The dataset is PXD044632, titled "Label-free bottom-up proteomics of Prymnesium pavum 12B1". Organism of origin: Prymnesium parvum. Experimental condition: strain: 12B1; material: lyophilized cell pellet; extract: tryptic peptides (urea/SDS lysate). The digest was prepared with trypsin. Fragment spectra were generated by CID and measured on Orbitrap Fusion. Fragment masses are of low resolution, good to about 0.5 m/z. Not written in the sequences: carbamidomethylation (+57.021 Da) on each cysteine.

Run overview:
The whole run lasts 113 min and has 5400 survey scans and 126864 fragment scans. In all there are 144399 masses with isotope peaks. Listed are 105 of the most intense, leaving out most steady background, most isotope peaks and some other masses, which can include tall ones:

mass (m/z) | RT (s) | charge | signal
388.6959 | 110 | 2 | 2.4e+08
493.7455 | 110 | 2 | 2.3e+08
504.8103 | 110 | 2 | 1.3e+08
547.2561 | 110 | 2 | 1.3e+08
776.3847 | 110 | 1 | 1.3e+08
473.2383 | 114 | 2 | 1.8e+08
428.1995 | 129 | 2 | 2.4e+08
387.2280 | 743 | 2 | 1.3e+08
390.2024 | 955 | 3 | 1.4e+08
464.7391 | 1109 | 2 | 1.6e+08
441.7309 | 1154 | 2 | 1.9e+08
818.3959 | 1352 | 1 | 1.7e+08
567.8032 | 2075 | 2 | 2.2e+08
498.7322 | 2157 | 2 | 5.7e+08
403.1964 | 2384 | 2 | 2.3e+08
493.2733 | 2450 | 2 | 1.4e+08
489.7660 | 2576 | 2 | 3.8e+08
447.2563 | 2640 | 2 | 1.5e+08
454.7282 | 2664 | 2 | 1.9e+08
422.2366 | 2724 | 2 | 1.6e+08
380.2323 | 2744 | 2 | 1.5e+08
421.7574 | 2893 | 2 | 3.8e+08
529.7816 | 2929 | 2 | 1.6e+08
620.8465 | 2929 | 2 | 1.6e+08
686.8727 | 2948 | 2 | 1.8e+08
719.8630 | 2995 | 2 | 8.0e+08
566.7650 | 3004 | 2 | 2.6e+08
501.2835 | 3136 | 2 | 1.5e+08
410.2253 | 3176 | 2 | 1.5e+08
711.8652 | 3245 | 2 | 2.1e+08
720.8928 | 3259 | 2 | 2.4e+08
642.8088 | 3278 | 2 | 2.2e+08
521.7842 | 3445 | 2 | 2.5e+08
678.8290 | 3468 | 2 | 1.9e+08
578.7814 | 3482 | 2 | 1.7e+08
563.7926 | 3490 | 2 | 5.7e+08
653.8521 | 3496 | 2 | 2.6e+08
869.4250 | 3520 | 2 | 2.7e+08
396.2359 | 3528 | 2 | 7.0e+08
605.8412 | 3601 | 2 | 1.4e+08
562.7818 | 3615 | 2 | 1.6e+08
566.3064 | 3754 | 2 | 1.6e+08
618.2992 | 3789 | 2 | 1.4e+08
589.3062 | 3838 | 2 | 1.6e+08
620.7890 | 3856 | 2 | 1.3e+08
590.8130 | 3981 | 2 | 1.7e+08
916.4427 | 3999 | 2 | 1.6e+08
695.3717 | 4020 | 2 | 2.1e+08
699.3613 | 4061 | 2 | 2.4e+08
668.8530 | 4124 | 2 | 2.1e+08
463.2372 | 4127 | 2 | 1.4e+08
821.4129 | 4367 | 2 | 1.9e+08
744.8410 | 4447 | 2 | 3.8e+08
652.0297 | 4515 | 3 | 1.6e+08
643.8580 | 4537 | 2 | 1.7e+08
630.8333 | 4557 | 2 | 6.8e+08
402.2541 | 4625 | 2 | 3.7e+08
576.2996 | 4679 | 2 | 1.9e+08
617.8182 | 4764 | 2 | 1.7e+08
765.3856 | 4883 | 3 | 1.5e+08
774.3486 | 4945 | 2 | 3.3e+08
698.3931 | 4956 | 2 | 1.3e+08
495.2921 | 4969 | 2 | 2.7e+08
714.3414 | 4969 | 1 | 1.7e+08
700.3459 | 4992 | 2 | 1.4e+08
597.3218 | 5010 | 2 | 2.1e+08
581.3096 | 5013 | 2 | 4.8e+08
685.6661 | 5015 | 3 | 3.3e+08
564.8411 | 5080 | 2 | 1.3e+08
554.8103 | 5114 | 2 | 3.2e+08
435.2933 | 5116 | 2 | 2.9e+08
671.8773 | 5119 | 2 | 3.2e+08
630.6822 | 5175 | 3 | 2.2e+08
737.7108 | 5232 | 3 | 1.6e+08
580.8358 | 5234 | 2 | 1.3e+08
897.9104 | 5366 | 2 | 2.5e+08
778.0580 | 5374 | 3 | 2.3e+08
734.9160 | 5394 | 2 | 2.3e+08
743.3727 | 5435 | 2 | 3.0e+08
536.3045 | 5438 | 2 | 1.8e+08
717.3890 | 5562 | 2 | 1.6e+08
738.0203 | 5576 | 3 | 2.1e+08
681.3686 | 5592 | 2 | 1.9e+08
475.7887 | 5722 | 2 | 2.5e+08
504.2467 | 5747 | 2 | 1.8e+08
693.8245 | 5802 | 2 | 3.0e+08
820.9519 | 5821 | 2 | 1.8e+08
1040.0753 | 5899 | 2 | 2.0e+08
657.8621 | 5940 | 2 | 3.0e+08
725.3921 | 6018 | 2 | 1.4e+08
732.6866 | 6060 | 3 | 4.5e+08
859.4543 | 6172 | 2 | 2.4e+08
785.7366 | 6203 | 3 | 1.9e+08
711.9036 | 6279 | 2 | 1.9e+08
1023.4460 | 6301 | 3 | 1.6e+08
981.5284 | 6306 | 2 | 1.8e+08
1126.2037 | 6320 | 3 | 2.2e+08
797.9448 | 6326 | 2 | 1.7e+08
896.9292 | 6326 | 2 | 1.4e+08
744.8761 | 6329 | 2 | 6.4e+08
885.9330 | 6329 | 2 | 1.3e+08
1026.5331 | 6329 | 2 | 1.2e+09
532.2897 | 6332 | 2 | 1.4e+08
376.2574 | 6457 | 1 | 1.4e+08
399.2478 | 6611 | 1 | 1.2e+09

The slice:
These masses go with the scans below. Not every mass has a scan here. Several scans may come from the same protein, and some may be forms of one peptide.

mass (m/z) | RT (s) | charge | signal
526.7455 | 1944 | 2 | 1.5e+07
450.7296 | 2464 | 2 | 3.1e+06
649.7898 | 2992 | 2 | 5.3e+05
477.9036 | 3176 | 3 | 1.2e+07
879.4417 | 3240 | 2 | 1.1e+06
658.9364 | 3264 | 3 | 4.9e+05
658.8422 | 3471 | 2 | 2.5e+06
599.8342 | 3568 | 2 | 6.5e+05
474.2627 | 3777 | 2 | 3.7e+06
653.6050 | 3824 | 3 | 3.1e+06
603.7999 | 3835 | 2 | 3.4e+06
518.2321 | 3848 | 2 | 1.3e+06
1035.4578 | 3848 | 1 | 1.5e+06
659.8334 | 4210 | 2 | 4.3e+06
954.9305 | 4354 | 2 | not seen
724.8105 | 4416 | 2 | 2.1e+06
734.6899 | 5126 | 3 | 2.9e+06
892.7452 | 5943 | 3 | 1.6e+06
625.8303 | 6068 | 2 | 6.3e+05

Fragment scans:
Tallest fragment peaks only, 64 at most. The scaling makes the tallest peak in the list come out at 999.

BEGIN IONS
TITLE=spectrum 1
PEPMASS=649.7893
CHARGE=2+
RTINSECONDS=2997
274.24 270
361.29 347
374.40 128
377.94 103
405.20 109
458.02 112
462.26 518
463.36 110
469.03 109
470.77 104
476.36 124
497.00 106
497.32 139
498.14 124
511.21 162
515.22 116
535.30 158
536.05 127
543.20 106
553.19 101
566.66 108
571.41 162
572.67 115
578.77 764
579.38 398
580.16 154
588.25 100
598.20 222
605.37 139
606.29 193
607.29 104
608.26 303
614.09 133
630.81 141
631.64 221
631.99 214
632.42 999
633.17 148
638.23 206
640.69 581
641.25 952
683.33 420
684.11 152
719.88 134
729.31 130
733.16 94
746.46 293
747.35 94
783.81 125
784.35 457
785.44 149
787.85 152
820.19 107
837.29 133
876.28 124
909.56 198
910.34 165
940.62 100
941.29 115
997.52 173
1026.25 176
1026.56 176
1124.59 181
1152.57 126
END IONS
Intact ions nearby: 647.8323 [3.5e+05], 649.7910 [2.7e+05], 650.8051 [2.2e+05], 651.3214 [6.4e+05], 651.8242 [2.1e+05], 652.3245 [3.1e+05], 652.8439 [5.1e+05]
Fragment ions: 274.24: y2, 361.29: y3, 462.26: y4, 463.36: y4 M+1, 535.30: b4-H2O or y9²⁺, 553.19: b4, 632.42: y6, 641.25: precursor-H2O²⁺, 746.46: y7, 747.35: y7 M+1, 837.29: b7, 909.56: y8, 1124.59: b10
Interpretation: NDCYNGITSVR
How sure: near certain, 99%
Protein: Uncharacterized protein (AB1Y20_010481, A0AB34IRM0)

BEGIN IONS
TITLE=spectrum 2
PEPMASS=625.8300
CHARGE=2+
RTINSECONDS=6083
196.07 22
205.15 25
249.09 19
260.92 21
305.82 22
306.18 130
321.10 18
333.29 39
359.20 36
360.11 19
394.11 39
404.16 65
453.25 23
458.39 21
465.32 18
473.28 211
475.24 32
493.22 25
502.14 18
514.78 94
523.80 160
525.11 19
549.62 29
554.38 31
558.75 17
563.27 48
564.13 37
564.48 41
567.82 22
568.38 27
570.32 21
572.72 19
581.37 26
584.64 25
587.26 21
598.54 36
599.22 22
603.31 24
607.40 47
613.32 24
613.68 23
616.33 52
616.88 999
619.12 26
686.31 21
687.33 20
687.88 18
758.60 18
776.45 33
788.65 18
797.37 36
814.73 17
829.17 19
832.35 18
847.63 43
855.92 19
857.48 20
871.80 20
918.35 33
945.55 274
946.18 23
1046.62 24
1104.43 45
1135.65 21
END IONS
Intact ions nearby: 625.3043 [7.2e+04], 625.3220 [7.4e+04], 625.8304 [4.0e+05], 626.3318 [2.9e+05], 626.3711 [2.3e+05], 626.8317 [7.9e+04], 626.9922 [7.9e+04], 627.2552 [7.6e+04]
Fragment ions: 205.15: b2, 306.18: b3, 333.29: y2, 404.16: y3, 473.28: y8²⁺, 475.24: y4, 514.78: y9-H2O²⁺, 523.80: y9²⁺, 570.32: y5-H2O, 616.88: precursor-H2O²⁺, 776.45: b7, 847.63: b8, 945.55: y8, 1046.62: y9
Interpretation: GFTPLM(+15.99)IAAWK
How sure: near certain, 99%
Protein: Ankyrin repeat domain-containing protein (AB1Y20_021219, A0AB34JKX2)

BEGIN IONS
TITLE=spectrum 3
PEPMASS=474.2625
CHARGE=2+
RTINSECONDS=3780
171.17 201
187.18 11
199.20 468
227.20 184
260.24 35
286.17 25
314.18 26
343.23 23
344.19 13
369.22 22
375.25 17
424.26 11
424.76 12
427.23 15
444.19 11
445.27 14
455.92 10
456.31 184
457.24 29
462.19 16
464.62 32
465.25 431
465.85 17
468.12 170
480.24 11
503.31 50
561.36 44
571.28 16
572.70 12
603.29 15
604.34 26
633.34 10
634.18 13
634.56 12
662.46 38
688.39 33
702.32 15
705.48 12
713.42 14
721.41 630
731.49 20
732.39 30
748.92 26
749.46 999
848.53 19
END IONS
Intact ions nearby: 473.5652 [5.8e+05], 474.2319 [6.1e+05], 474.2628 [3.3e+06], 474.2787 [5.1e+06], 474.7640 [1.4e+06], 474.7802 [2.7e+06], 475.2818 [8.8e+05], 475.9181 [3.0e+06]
Fragment ions: 199.20: a2, 227.20: b2, 260.24: y2, 286.17: a3, 314.18: b3, 465.25: precursor-H2O²⁺, 503.31: y5, 688.39: b7, 721.41: y7
Interpretation: LISMGADLK
How sure: near certain, 99%
Protein: Ankyrin repeat domain-containing protein (AB1Y20_021219, A0AB34JKX2)

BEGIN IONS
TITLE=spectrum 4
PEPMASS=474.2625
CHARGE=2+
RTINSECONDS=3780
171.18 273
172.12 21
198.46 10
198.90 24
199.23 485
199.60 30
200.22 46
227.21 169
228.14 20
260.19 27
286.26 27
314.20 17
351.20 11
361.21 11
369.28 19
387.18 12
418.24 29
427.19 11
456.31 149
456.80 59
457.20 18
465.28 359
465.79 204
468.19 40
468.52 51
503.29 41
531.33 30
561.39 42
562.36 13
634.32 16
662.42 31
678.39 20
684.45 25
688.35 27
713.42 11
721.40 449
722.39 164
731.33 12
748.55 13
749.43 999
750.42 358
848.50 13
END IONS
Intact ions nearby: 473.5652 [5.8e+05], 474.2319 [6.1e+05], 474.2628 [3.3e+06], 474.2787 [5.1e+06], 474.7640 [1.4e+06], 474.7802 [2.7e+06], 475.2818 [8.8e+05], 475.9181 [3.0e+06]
Same precursor as scan 3 and at about the same time. Shared peaks include that scan's b2, b7, y2, y5 and y7.
Fragment ions: 199.23: a2, 227.21: b2, 260.19: y2, 286.26: a3, 465.28: precursor-H2O²⁺, 503.29: y5, 688.35: b7, 721.40: y7, 722.39: y7 M+1
Interpretation: LISMGADLK
How sure: near certain, 99%
Protein: Ankyrin repeat domain-containing protein (AB1Y20_021219, A0AB34JKX2)

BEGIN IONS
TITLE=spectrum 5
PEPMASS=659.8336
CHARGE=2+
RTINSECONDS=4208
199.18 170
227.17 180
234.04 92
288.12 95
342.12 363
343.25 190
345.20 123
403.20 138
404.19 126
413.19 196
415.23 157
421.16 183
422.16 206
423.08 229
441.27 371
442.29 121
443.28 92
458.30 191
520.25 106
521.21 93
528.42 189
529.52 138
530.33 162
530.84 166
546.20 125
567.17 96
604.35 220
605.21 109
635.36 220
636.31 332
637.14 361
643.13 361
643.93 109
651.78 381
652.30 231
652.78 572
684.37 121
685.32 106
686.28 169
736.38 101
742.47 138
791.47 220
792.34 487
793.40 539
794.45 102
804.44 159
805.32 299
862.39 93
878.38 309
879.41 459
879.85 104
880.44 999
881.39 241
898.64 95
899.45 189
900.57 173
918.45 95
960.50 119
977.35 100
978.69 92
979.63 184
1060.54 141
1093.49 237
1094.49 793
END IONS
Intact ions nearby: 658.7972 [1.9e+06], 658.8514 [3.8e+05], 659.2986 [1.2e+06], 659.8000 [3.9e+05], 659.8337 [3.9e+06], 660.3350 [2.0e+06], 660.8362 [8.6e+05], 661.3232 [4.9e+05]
Fragment ions: 199.18: a2, 227.17: b2, 342.12: b3, 403.20: y3-H2O, 413.19: a4, 421.16: y3, 441.27: b4, 442.29: b4 M+1, 520.25: y4, 528.42: b5, 635.36: y5, 651.78: precursor-NH3²⁺, 684.37: b7, 791.47: y7, 878.38: y8, 880.44: b9-H2O, 881.39: b9-H2O M+1, 898.64: b9, 977.35: y9
Interpretation: LLDVSGVDVNCK
How sure: near certain, 99%
Protein: Ankyrin repeat domain-containing protein (AB1Y20_021219, A0AB34JKX2)

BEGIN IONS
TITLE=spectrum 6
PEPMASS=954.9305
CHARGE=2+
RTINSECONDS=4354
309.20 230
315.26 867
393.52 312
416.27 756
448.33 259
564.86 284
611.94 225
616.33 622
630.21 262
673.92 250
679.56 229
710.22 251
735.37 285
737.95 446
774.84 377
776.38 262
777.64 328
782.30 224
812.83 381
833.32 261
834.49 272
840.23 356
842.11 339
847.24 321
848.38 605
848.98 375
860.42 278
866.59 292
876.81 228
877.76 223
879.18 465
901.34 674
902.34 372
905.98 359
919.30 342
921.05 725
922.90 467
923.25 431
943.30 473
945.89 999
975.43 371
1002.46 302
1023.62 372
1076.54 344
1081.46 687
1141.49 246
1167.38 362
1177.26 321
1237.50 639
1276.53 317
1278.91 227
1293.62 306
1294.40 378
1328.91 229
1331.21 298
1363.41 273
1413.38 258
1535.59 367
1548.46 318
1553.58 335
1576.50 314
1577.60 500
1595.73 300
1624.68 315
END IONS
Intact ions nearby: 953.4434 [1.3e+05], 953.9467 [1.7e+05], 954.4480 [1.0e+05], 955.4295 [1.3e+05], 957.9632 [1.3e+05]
Fragment ions: 315.26: y3, 416.27: y4, 616.33: y6 or b6, 812.83: y15²⁺, 833.32: b8, 848.38: y16²⁺, 860.42: y8, 945.89: precursor-H2O²⁺, 975.43: y9, 1076.54: y10, 1293.62: y12, 1363.41: b13-NH3, 1624.68: y15
Interpretation: VNAGCNGCTDMISLTPAK
How sure: near certain, 99%
Protein: Uncharacterized protein (AB1Y20_009780, A0AB34K5C2)

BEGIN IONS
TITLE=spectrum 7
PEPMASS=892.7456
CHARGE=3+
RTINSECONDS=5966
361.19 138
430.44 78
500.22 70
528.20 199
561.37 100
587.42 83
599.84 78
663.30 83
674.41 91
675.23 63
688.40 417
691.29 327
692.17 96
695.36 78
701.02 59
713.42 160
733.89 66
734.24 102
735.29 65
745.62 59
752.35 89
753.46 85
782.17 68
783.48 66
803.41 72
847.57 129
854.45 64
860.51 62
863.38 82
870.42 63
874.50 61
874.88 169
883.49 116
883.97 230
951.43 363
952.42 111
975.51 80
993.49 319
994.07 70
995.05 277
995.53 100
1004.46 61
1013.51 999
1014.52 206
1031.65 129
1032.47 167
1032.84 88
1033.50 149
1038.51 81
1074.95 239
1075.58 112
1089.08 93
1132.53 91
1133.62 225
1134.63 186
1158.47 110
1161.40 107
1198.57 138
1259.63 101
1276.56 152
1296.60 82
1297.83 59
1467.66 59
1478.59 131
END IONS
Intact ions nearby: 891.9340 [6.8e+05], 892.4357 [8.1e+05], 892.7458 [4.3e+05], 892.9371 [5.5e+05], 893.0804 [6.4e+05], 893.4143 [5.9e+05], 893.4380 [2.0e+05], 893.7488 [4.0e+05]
Fragment ions: 361.19: y2, 528.20: b5, 587.42: y4, 599.84: y10²⁺, 688.40: y5, 691.29: b6, 692.17: b6 M+1, 701.02: y12²⁺, 803.41: y6, 854.45: y15-H2O²⁺, 863.38: y15²⁺, 951.43: b8, 952.42: b8 M+1, 993.49: y17²⁺, 995.05: b18²⁺, 1013.51: y8, 1014.52: y8 M+1, 1074.95: y18²⁺, 1158.47: b21²⁺, 1161.40: b10, 1198.57: y10, 1276.56: b11, 1296.60: y11-NH3, 1478.59: b13
Interpretation: (+42.01)-GSFGHYPYPLDSDGKPIDTPEWR
How sure: near certain, 99%
Protein: Ankyrin repeat domain-containing protein (AB1Y20_021219, A0AB34JKX2)

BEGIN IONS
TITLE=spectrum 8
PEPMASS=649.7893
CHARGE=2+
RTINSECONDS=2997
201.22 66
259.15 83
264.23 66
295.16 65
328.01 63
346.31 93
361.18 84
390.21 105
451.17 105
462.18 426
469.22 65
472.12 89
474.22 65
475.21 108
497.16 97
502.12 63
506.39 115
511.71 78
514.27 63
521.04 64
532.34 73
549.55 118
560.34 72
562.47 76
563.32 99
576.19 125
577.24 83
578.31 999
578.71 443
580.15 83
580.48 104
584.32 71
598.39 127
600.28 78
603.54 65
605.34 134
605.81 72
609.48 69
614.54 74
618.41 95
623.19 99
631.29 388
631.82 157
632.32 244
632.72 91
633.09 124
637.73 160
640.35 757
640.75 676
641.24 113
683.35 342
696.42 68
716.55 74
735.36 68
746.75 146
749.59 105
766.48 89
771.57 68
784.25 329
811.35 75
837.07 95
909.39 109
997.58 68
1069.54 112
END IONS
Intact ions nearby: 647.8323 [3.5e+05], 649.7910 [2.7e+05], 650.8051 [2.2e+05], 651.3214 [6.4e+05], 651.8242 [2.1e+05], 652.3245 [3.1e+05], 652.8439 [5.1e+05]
Same precursor as scan 1 and at about the same time. The peaks in common include scan 1's y3, y4 and y8.
Fragment ions: 361.18: y3, 390.21: b3, 462.18: y4, 614.54: y6-H2O, 640.35: precursor-H2O²⁺, 909.39: y8, 1069.54: y9
Interpretation: NDCYNGITSVR
How sure: near certain, 98%
Protein: Uncharacterized protein (AB1Y20_010481, A0AB34IRM0)

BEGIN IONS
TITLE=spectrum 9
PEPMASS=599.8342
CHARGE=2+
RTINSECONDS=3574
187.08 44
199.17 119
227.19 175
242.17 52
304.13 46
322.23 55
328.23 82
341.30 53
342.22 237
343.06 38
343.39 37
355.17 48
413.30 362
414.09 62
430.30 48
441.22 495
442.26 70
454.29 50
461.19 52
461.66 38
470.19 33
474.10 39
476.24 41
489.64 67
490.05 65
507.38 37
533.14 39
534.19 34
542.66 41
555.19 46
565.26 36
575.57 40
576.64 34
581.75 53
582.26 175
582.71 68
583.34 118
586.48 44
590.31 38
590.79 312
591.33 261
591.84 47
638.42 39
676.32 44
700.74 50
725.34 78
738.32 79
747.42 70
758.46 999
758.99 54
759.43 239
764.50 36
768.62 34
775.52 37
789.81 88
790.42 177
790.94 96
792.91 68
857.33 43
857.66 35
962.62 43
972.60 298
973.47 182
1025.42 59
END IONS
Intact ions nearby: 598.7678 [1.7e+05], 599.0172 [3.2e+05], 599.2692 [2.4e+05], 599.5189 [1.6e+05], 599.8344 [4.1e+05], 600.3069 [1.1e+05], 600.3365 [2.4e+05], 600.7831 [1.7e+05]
Fragment ions: 199.17: a2, 227.19: b2, 342.22: b3, 413.30: a4 or y4-NH3, 430.30: y4, 441.22: b4, 442.26: b4 M+1, 590.79: precursor-H2O²⁺, 758.46: y8, 972.60: y10, 973.47: y10 M+1
Interpretation: LIDVPSSGPSVK
How sure: toss-up, 60%
Protein: Uncharacterized protein (AB1Y20_010481, A0AB34IRM0), if the peptide is right

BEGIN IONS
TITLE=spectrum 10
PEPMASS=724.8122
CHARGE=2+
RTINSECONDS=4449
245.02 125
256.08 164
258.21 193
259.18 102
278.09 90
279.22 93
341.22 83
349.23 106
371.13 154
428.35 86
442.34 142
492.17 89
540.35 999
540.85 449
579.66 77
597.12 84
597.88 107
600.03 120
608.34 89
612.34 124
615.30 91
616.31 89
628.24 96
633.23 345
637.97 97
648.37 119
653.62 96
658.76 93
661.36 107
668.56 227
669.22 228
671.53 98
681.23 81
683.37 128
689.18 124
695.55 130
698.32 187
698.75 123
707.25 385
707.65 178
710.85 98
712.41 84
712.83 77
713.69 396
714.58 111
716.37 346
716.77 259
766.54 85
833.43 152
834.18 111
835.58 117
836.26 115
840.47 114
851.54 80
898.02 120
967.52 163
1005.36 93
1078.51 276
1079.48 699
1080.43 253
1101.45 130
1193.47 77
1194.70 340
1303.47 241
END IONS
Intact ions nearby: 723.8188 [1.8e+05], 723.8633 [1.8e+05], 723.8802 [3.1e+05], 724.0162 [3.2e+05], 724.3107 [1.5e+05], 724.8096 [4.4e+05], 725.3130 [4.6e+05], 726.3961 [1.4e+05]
Fragment ions: 256.08: b3, 278.09: y2, 349.23: y3, 371.13: b4, 597.12: b6-H2O, 615.30: b6, 633.23: y12²⁺, 668.56: y13²⁺, 712.41: b7, 1078.51: y10, 1193.47: y11
Interpretation: (+42.01)-AAADPM(+15.99)PADMAAMK
How sure: near certain, 98%
Protein: Small ribosomal subunit protein uS10 domain-containing protein (AB1Y20_010731, A0AB34ITM2)

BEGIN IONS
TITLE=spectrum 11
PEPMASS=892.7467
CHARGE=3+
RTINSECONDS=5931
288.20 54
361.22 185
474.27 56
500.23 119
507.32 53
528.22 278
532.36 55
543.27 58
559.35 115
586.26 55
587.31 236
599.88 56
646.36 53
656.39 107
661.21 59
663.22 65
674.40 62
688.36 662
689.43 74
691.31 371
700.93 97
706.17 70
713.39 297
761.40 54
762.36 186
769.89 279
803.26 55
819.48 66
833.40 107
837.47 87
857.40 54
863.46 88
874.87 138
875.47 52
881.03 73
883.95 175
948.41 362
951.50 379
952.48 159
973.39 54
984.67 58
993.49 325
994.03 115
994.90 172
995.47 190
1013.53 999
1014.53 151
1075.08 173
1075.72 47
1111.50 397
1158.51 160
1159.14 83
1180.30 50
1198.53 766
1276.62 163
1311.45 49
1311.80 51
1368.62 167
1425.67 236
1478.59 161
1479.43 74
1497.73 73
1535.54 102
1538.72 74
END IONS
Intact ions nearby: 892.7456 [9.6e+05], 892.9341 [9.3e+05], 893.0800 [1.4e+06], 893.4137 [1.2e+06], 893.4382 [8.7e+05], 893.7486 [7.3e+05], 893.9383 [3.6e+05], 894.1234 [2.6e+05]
Same precursor as scan 7. Shared peaks include scan 7's y6, y8, y10, y10²⁺, y12²⁺, y15²⁺, y17²⁺ and y18²⁺.
Fragment ions: 361.22: y2, 500.23: a5 or y13-H2O³⁺, 507.32: y8²⁺, 528.22: b5, 587.31: y4, 599.88: y10²⁺, 688.36: y5, 689.43: y5 M+1, 691.31: b6, 700.93: y12²⁺, 803.26: y6, 863.46: y15²⁺, 881.03: b16²⁺, 951.50: b8, 952.48: b8 M+1, 984.67: y17-H2O²⁺, 993.49: y17²⁺, 994.90: b18²⁺, 1013.53: y8, 1014.53: y8 M+1, 1075.08: y18²⁺, 1158.51: b21²⁺, 1198.53: y10, 1276.62: b11, 1478.59: b13, 1479.43: b13 M+1, 1497.73: y13-H2O, 1535.54: b14
Interpretation: (+42.01)-GSFGHYPYPLDSDGKPIDTPEWR
How sure: near certain, 99%
Protein: Ankyrin repeat domain-containing protein (AB1Y20_021219, A0AB34JKX2)

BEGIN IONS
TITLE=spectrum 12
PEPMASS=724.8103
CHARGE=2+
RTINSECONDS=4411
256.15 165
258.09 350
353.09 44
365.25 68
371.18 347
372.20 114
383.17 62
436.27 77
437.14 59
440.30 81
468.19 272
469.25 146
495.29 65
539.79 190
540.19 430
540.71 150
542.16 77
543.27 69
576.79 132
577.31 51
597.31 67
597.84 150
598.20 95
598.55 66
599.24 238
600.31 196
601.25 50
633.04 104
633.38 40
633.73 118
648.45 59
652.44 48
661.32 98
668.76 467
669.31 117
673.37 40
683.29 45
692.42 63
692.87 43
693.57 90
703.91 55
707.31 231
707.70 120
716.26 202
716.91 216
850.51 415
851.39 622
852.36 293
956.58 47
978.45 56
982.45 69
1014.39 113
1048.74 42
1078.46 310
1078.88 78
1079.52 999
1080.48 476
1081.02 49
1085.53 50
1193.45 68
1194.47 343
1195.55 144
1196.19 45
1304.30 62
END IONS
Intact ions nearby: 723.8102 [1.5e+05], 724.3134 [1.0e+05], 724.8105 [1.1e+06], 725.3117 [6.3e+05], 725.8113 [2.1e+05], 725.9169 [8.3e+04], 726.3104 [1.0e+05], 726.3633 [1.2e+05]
The same precursor as scan 10. A modification may sit on another residue here, which would move the fragments between the two sites. The peaks in common include that scan's b3, b4, y10, y11, y12²⁺ and y13²⁺.
Fragment ions: 256.15: b3, 353.09: b4-H2O, 365.25: y3, 371.18: b4, 372.20: b4 M+1, 436.27: y4, 440.30: a5, 468.19: b5, 540.19: y10²⁺, 597.31: y11²⁺, 599.24: b6, 633.04: y12²⁺, 668.76: y13²⁺, 850.51: y8, 1078.46: y10, 1193.45: y11
Interpretation: (+42.01)-AAADPMPADMAAM(+15.99)K
How sure: very likely, 90%
Competing matches: (+42.01)-AAADPMPADM(+15.99)AAMK (long shot, 5%)
Protein: Small ribosomal subunit protein uS10 domain-containing protein (AB1Y20_010731, A0AB34ITM2)

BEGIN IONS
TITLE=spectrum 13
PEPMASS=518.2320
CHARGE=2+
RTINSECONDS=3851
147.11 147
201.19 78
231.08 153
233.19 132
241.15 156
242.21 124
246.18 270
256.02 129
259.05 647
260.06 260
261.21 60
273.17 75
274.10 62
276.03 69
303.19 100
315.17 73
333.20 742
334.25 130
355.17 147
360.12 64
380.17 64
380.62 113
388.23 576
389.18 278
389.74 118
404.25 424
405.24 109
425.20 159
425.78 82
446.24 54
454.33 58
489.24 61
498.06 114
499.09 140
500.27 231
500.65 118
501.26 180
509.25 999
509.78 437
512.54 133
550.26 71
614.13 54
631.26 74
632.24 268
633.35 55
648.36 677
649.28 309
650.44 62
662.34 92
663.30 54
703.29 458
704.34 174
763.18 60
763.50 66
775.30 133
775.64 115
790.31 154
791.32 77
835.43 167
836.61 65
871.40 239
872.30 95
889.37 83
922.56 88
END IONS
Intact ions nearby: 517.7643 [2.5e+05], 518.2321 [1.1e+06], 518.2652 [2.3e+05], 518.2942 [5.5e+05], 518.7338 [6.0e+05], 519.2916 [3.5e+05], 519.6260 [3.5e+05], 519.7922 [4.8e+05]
Fragment ions: 147.11: y1, 231.08: a2, 241.15: b2-H2O, 246.18: y2, 259.05: b2, 315.17: y3-H2O, 333.20: y3, 360.12: a3, 380.17: y7-H2O²⁺, 388.23: b3, 404.25: y4, 405.24: y4 M+1, 489.24: a4, 500.27: b4-NH3, 509.25: precursor-H2O²⁺, 614.13: b5-H2O, 631.26: y6-NH3, 632.24: b5, 633.35: b5 M+1, 648.36: y6, 649.28: y6 M+1, 703.29: b6, 704.34: b6 M+1, 790.31: b7, 791.32: b7 M+1, 871.40: b8-H2O, 889.37: b8
Interpretation: (-17.03)-QFEEDASVK
How sure: near certain, 99%
Protein: Small ribosomal subunit protein uS10 domain-containing protein (AB1Y20_010731, A0AB34ITM2)

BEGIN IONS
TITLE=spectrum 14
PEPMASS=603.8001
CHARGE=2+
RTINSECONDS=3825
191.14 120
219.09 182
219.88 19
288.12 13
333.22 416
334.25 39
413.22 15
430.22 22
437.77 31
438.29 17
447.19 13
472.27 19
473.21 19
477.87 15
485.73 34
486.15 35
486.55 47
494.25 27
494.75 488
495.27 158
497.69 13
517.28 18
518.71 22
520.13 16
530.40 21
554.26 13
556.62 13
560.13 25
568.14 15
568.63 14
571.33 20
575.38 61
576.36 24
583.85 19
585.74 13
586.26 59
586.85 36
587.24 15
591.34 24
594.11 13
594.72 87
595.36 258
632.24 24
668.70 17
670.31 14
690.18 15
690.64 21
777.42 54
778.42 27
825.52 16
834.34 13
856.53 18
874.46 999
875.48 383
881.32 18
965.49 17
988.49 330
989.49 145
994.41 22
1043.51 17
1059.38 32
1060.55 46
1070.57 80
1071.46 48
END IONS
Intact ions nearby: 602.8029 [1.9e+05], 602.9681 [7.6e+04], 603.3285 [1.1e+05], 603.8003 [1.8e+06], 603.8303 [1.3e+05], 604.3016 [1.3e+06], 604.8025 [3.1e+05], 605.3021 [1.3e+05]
Fragment ions: 191.14: a2, 219.09: b2, 333.22: b3, 430.22: b4, 437.77: y8²⁺, 485.73: y9-H2O²⁺, 494.75: y9²⁺, 517.28: b5, 530.40: y10²⁺, 575.38: y5, 576.36: y5 M+1, 594.72: precursor-H2O²⁺, 632.24: b6, 777.42: y7, 778.42: y7 M+1, 874.46: y8, 875.48: y8 M+1, 988.49: y9, 989.49: y9 M+1, 1060.55: b10
Interpretation: FANPSDSDLIK
How sure: near certain, 99%
Protein: Ankyrin repeat domain-containing protein (AB1Y20_021219, A0AB34JKX2)

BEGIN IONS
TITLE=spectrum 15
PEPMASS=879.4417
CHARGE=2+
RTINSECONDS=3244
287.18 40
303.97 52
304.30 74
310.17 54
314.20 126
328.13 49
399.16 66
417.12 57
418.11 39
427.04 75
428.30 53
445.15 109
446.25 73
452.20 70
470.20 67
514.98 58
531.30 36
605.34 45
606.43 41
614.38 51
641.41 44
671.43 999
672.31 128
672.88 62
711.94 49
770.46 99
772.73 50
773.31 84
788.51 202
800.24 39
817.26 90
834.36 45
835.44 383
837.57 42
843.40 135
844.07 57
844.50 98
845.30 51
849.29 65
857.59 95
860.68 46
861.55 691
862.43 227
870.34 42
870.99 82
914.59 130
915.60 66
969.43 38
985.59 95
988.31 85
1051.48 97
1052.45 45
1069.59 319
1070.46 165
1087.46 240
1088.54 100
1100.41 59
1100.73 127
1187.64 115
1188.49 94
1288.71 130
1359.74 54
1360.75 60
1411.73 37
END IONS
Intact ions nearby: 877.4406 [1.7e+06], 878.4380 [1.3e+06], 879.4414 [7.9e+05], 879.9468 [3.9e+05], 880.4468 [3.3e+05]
Fragment ions: 310.17: b3-H2O, 328.13: b3, 399.16: b4, 452.20: b5-H2O, 470.20: b5, 671.43: y6, 672.31: y6 M+1, 770.46: y7, 773.31: b8, 857.59: y8, 914.59: y9, 915.60: y9 M+1, 985.59: y10, 988.31: b11, 1069.59: b12-H2O, 1070.46: b12-H2O M+1, 1087.46: b12, 1088.54: b12 M+1, 1100.73: y11, 1187.64: y12, 1188.49: y12 M+1, 1288.71: y13, 1359.74: y14, 1411.73: b15
Interpretation: TPEAATSDAGSVPVQVTK
How sure: near certain, 99%
Protein: RRP15-like protein (AB1Y20_013964, A0AB34IGM2)

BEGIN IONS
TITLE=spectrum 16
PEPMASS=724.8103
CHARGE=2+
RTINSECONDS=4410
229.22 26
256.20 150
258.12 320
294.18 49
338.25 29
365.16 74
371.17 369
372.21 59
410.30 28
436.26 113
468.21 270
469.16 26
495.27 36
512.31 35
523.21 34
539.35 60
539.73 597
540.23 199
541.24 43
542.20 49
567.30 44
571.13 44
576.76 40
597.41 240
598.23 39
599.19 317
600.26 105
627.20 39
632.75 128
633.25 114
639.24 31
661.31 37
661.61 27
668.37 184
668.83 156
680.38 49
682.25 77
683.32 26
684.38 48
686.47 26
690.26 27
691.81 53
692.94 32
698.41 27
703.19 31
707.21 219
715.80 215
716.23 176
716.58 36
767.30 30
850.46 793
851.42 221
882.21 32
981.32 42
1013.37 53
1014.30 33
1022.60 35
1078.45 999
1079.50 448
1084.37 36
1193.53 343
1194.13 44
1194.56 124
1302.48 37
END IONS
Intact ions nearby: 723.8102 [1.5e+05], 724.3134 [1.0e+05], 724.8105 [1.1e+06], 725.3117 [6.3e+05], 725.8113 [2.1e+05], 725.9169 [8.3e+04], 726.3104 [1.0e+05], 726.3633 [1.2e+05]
The same precursor as scan 12 and at about the same time. The peaks in common include scan 12's y3, y4, y8, y10, y10²⁺, y11, y11²⁺ and y12²⁺.
Fragment ions: 256.20: b3, 294.18: y2, 365.16: y3, 371.17: b4, 372.21: b4 M+1, 436.26: y4, 468.21: b5, 469.16: b5 M+1, 539.73: y10²⁺, 567.30: y5, 597.41: y11²⁺, 599.19: b6, 600.26: b6 M+1, 632.75: y12²⁺, 668.37: y13²⁺ or a7, 682.25: y6, 683.32: y6 M+1, 715.80: precursor-H2O²⁺, 767.30: b8, 850.46: y8, 851.42: y8 M+1, 1013.37: b10, 1014.30: b10 M+1, 1078.45: y10, 1079.50: y10 M+1, 1084.37: b11, 1193.53: y11, 1302.48: b13
Interpretation: (+42.01)-AAADPMPADMAAM(+15.99)K
How sure: near certain, 99%
Protein: Small ribosomal subunit protein uS10 domain-containing protein (AB1Y20_010731, A0AB34ITM2)

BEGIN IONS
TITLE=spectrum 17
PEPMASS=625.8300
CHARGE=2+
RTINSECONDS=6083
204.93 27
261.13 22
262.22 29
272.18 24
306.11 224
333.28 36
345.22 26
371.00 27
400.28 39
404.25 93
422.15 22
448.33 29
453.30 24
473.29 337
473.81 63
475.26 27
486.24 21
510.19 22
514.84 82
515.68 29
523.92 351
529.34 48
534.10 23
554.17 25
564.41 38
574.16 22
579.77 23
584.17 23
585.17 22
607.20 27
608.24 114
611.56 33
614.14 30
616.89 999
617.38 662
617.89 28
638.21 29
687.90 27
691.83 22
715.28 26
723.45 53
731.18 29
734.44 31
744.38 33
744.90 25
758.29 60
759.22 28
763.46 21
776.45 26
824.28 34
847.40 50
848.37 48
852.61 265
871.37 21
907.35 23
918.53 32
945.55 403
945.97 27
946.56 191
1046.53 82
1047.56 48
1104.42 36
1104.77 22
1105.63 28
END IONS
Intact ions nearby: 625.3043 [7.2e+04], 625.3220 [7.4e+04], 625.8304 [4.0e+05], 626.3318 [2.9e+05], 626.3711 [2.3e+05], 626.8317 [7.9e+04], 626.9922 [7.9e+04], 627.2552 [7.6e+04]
Same precursor as scan 2 and at about the same time. The peaks in common include scan 2's b8, y2, y3, y4, y8, y8²⁺, y9 and y9²⁺.
Fragment ions: 204.93: b2, 306.11: b3, 333.28: y2, 404.25: y3, 473.29: y8²⁺, 475.26: y4, 514.84: y9-H2O²⁺, 523.92: y9²⁺, 616.89: precursor-H2O²⁺, 758.29: b7-H2O, 759.22: b7-H2O M+1, 776.45: b7, 847.40: b8, 918.53: b9, 945.55: y8, 1046.53: y9, 1047.56: y9 M+1, 1104.42: b10
Interpretation: GFTPLM(+15.99)IAAWK
How sure: near certain, 99%
Protein: Ankyrin repeat domain-containing protein (AB1Y20_021219, A0AB34JKX2)

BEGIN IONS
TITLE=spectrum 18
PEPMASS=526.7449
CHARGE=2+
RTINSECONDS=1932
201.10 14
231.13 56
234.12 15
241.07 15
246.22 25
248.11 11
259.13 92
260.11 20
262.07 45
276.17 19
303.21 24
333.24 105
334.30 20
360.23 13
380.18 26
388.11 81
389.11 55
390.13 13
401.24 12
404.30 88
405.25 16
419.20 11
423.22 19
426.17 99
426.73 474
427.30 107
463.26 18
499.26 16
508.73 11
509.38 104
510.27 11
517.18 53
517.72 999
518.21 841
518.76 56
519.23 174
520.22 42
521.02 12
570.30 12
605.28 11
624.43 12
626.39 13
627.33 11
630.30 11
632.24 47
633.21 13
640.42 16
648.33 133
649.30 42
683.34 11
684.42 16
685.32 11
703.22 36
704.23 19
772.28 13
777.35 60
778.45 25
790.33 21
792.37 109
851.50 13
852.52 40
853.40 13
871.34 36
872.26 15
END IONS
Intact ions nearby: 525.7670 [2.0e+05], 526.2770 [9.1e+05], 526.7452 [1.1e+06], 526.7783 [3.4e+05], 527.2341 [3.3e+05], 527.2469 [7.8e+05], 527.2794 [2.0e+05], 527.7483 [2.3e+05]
Relative to scan 13, the neutral mass is about 17.03 Da heavier. Shared peaks include scan 13's y2, y3, y4 and y6. Shifted by that mass: scan 13's b5 to 649.30.
Fragment ions: 246.22: y2, 259.13: b2-NH3, 333.24: y3, 380.18: y7-H2O²⁺, 388.11: b3-NH3, 404.30: y4, 517.18: b4-NH3, 517.72: precursor-H2O²⁺, 632.24: b5-NH3, 633.21: b5-NH3 M+1, 648.33: y6, 649.30: b5, 703.22: b6-NH3, 704.23: b6-NH3 M+1, 777.35: y7, 778.45: y7 M+1, 790.33: b7-NH3
Interpretation: QFEEDASVK
How sure: near certain, 99%
Protein: Small ribosomal subunit protein uS10 domain-containing protein (AB1Y20_010731, A0AB34ITM2)

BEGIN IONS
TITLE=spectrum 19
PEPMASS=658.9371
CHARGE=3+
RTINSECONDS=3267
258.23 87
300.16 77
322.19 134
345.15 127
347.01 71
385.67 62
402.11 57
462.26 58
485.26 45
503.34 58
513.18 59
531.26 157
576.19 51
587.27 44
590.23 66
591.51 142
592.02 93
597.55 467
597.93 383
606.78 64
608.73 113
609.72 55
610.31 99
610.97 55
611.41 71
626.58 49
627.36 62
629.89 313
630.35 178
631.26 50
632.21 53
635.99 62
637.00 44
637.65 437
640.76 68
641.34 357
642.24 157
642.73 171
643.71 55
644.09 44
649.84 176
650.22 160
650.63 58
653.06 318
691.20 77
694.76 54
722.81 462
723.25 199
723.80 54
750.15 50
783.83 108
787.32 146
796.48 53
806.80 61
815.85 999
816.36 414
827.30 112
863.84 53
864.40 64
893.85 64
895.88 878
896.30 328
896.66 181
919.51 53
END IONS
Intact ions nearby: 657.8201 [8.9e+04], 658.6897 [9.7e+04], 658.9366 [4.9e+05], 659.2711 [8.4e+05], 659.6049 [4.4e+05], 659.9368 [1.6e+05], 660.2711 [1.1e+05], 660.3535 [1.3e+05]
Fragment ions: 322.19: y2, 345.15: b3, 513.18: b5-H2O, 531.26: b5, 597.93: y14³⁺, 630.35: y15³⁺, 653.06: precursor-H2O³⁺, 722.81: y11²⁺, 787.32: y12²⁺, 815.85: y13²⁺, 827.30: b14²⁺, 895.88: y14²⁺
Interpretation: SPCGEGTNTWDRYEM(+15.99)R
How sure: near certain, 99%
Protein: Small ribosomal subunit protein uS10 domain-containing protein (AB1Y20_010731, A0AB34ITM2)

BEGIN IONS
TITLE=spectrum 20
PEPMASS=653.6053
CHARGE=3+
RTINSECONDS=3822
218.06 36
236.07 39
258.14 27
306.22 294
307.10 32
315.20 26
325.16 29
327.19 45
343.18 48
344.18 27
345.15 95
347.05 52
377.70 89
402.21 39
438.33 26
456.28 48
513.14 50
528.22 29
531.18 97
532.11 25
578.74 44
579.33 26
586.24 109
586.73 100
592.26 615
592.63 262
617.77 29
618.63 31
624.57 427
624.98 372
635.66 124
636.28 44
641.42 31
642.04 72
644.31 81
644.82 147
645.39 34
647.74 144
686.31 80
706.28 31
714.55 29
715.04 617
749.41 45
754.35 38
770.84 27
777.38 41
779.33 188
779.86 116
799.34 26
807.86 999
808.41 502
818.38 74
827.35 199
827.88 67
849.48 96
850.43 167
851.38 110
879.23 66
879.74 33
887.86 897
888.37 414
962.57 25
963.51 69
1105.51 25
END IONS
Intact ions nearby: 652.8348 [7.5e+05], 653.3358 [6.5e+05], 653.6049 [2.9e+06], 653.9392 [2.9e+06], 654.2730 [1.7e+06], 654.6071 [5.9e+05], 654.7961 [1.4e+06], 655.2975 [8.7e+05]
Compared with scan 19, this peptide measures about 16.00 Da lighter. Shared peaks include scan 19's b3, b5 and b14²⁺. Moved by the same mass, divided by the ion's charge: that scan's y2 to 306.22, y11²⁺ to 715.04, y12²⁺ to 779.33, y13²⁺ to 807.86, y14²⁺ to 887.86.
Fragment ions: 306.22: y2, 327.19: b3-H2O, 345.15: b3, 377.70: y5²⁺, 513.14: b5-H2O, 531.18: b5, 532.11: b5 M+1, 578.74: y8²⁺, 592.26: y14³⁺, 624.57: y15³⁺, 635.66: y9²⁺, 647.74: precursor-H2O³⁺, 686.31: y10²⁺, 715.04: y11²⁺, 754.35: y5, 779.33: y12²⁺, 807.86: y13²⁺, 827.35: b14²⁺, 887.86: y14²⁺
Interpretation: SPCGEGTNTWDRYEMR
How sure: near certain, 99%
Protein: Small ribosomal subunit protein uS10 domain-containing protein (AB1Y20_010731, A0AB34ITM2)

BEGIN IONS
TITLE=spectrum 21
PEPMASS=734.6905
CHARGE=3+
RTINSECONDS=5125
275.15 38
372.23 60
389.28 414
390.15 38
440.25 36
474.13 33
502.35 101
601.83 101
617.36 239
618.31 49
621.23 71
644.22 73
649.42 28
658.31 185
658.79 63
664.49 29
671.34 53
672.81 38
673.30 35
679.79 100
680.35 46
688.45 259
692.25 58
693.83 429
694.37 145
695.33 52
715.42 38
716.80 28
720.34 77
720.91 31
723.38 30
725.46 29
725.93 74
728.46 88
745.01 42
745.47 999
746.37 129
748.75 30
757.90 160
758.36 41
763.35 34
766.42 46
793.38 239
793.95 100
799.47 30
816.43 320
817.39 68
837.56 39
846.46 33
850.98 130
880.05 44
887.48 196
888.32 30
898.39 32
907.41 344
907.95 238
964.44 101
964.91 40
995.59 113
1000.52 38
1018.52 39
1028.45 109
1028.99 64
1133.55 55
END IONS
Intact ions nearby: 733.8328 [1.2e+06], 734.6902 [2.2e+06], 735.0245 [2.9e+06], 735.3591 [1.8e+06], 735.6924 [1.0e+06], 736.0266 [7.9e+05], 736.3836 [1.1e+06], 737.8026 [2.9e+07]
Fragment ions: 275.15: y2, 372.23: y3-NH3, 389.28: y3, 390.15: y3 M+1, 502.35: y4, 601.83: b12²⁺, 617.36: y5, 618.31: y5 M+1, 621.23: b5, 658.31: b13²⁺, 671.34: y6-NH3, 688.45: y6, 693.83: b14²⁺, 745.47: y7, 746.37: y7 M+1, 757.90: b16²⁺, 793.38: b17²⁺, 799.47: y8-NH3, 816.43: y8, 817.39: y8 M+1, 846.46: b8, 850.98: b18²⁺, 887.48: y9, 888.32: y9 M+1, 907.41: b19²⁺, 964.44: b20²⁺, 1000.52: y10, 1028.45: b21²⁺ or y21²⁺
Interpretation: FDDKDPGAVDAALAAGADINQK
How sure: near certain, 99%
Protein: Ankyrin repeat domain-containing protein (AB1Y20_021219, A0AB34JKX2)

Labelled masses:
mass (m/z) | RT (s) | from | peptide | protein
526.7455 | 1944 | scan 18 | QFEEDASVK | Small ribosomal subunit protein uS10 domain-containing protein (A0AB34ITM2)
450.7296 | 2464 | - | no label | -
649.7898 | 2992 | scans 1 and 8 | NDCYNGITSVR | Uncharacterized protein (A0AB34IRM0)
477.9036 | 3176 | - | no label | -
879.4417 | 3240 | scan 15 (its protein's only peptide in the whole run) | TPEAATSDAGSVPVQVTK | RRP15-like protein (A0AB34IGM2) (rests on one peptide)
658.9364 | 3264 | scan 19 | SPCGEGTNTWDRYEM(+15.99)R | Small ribosomal subunit protein uS10 domain-containing protein (A0AB34ITM2)
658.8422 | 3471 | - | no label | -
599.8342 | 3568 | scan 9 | LIDVPSSGPSVK (uncertain) | Uncharacterized protein (A0AB34IRM0), if the peptide is right
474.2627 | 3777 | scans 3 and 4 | LISMGADLK | Ankyrin repeat domain-containing protein (A0AB34JKX2)
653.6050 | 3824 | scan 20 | SPCGEGTNTWDRYEMR | Small ribosomal subunit protein uS10 domain-containing protein (A0AB34ITM2)
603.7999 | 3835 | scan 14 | FANPSDSDLIK | Ankyrin repeat domain-containing protein (A0AB34JKX2)
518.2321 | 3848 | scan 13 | (-17.03)-QFEEDASVK | Small ribosomal subunit protein uS10 domain-containing protein (A0AB34ITM2)
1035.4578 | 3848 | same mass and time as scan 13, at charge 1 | (-17.03)-QFEEDASVK | Small ribosomal subunit protein uS10 domain-containing protein (A0AB34ITM2)
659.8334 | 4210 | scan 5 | LLDVSGVDVNCK | Ankyrin repeat domain-containing protein (A0AB34JKX2)
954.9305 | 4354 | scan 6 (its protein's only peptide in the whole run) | VNAGCNGCTDMISLTPAK | Uncharacterized protein (A0AB34K5C2) (rests on one peptide)
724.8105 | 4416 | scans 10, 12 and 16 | (+42.01)-AAADPMPADMAAM(+15.99)K | Small ribosomal subunit protein uS10 domain-containing protein (A0AB34ITM2)
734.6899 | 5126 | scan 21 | FDDKDPGAVDAALAAGADINQK | Ankyrin repeat domain-containing protein (A0AB34JKX2)
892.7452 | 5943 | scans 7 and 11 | (+42.01)-GSFGHYPYPLDSDGKPIDTPEWR | Ankyrin repeat domain-containing protein (A0AB34JKX2)
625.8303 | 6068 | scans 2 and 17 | GFTPLM(+15.99)IAAWK | Ankyrin repeat domain-containing protein (A0AB34JKX2)

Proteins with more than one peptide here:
- Scans 2, 3, 4, 5, 7, 11, 14, 17 and 21: 6 peptides of Ankyrin repeat domain-containing protein (AB1Y20_021219, A0AB34JKX2). These scans cover residues 2-24, 32-42, 46-67, 90-101, 105-115 and 124-132 of its 188 residues.
- Scans 10, 12, 13, 16, 18, 19 and 20: 3 peptides of Small ribosomal subunit protein uS10 domain-containing protein (AB1Y20_010731, A0AB34ITM2). These scans cover residues 2-15, 18-26 and 78-93 of its 130 residues.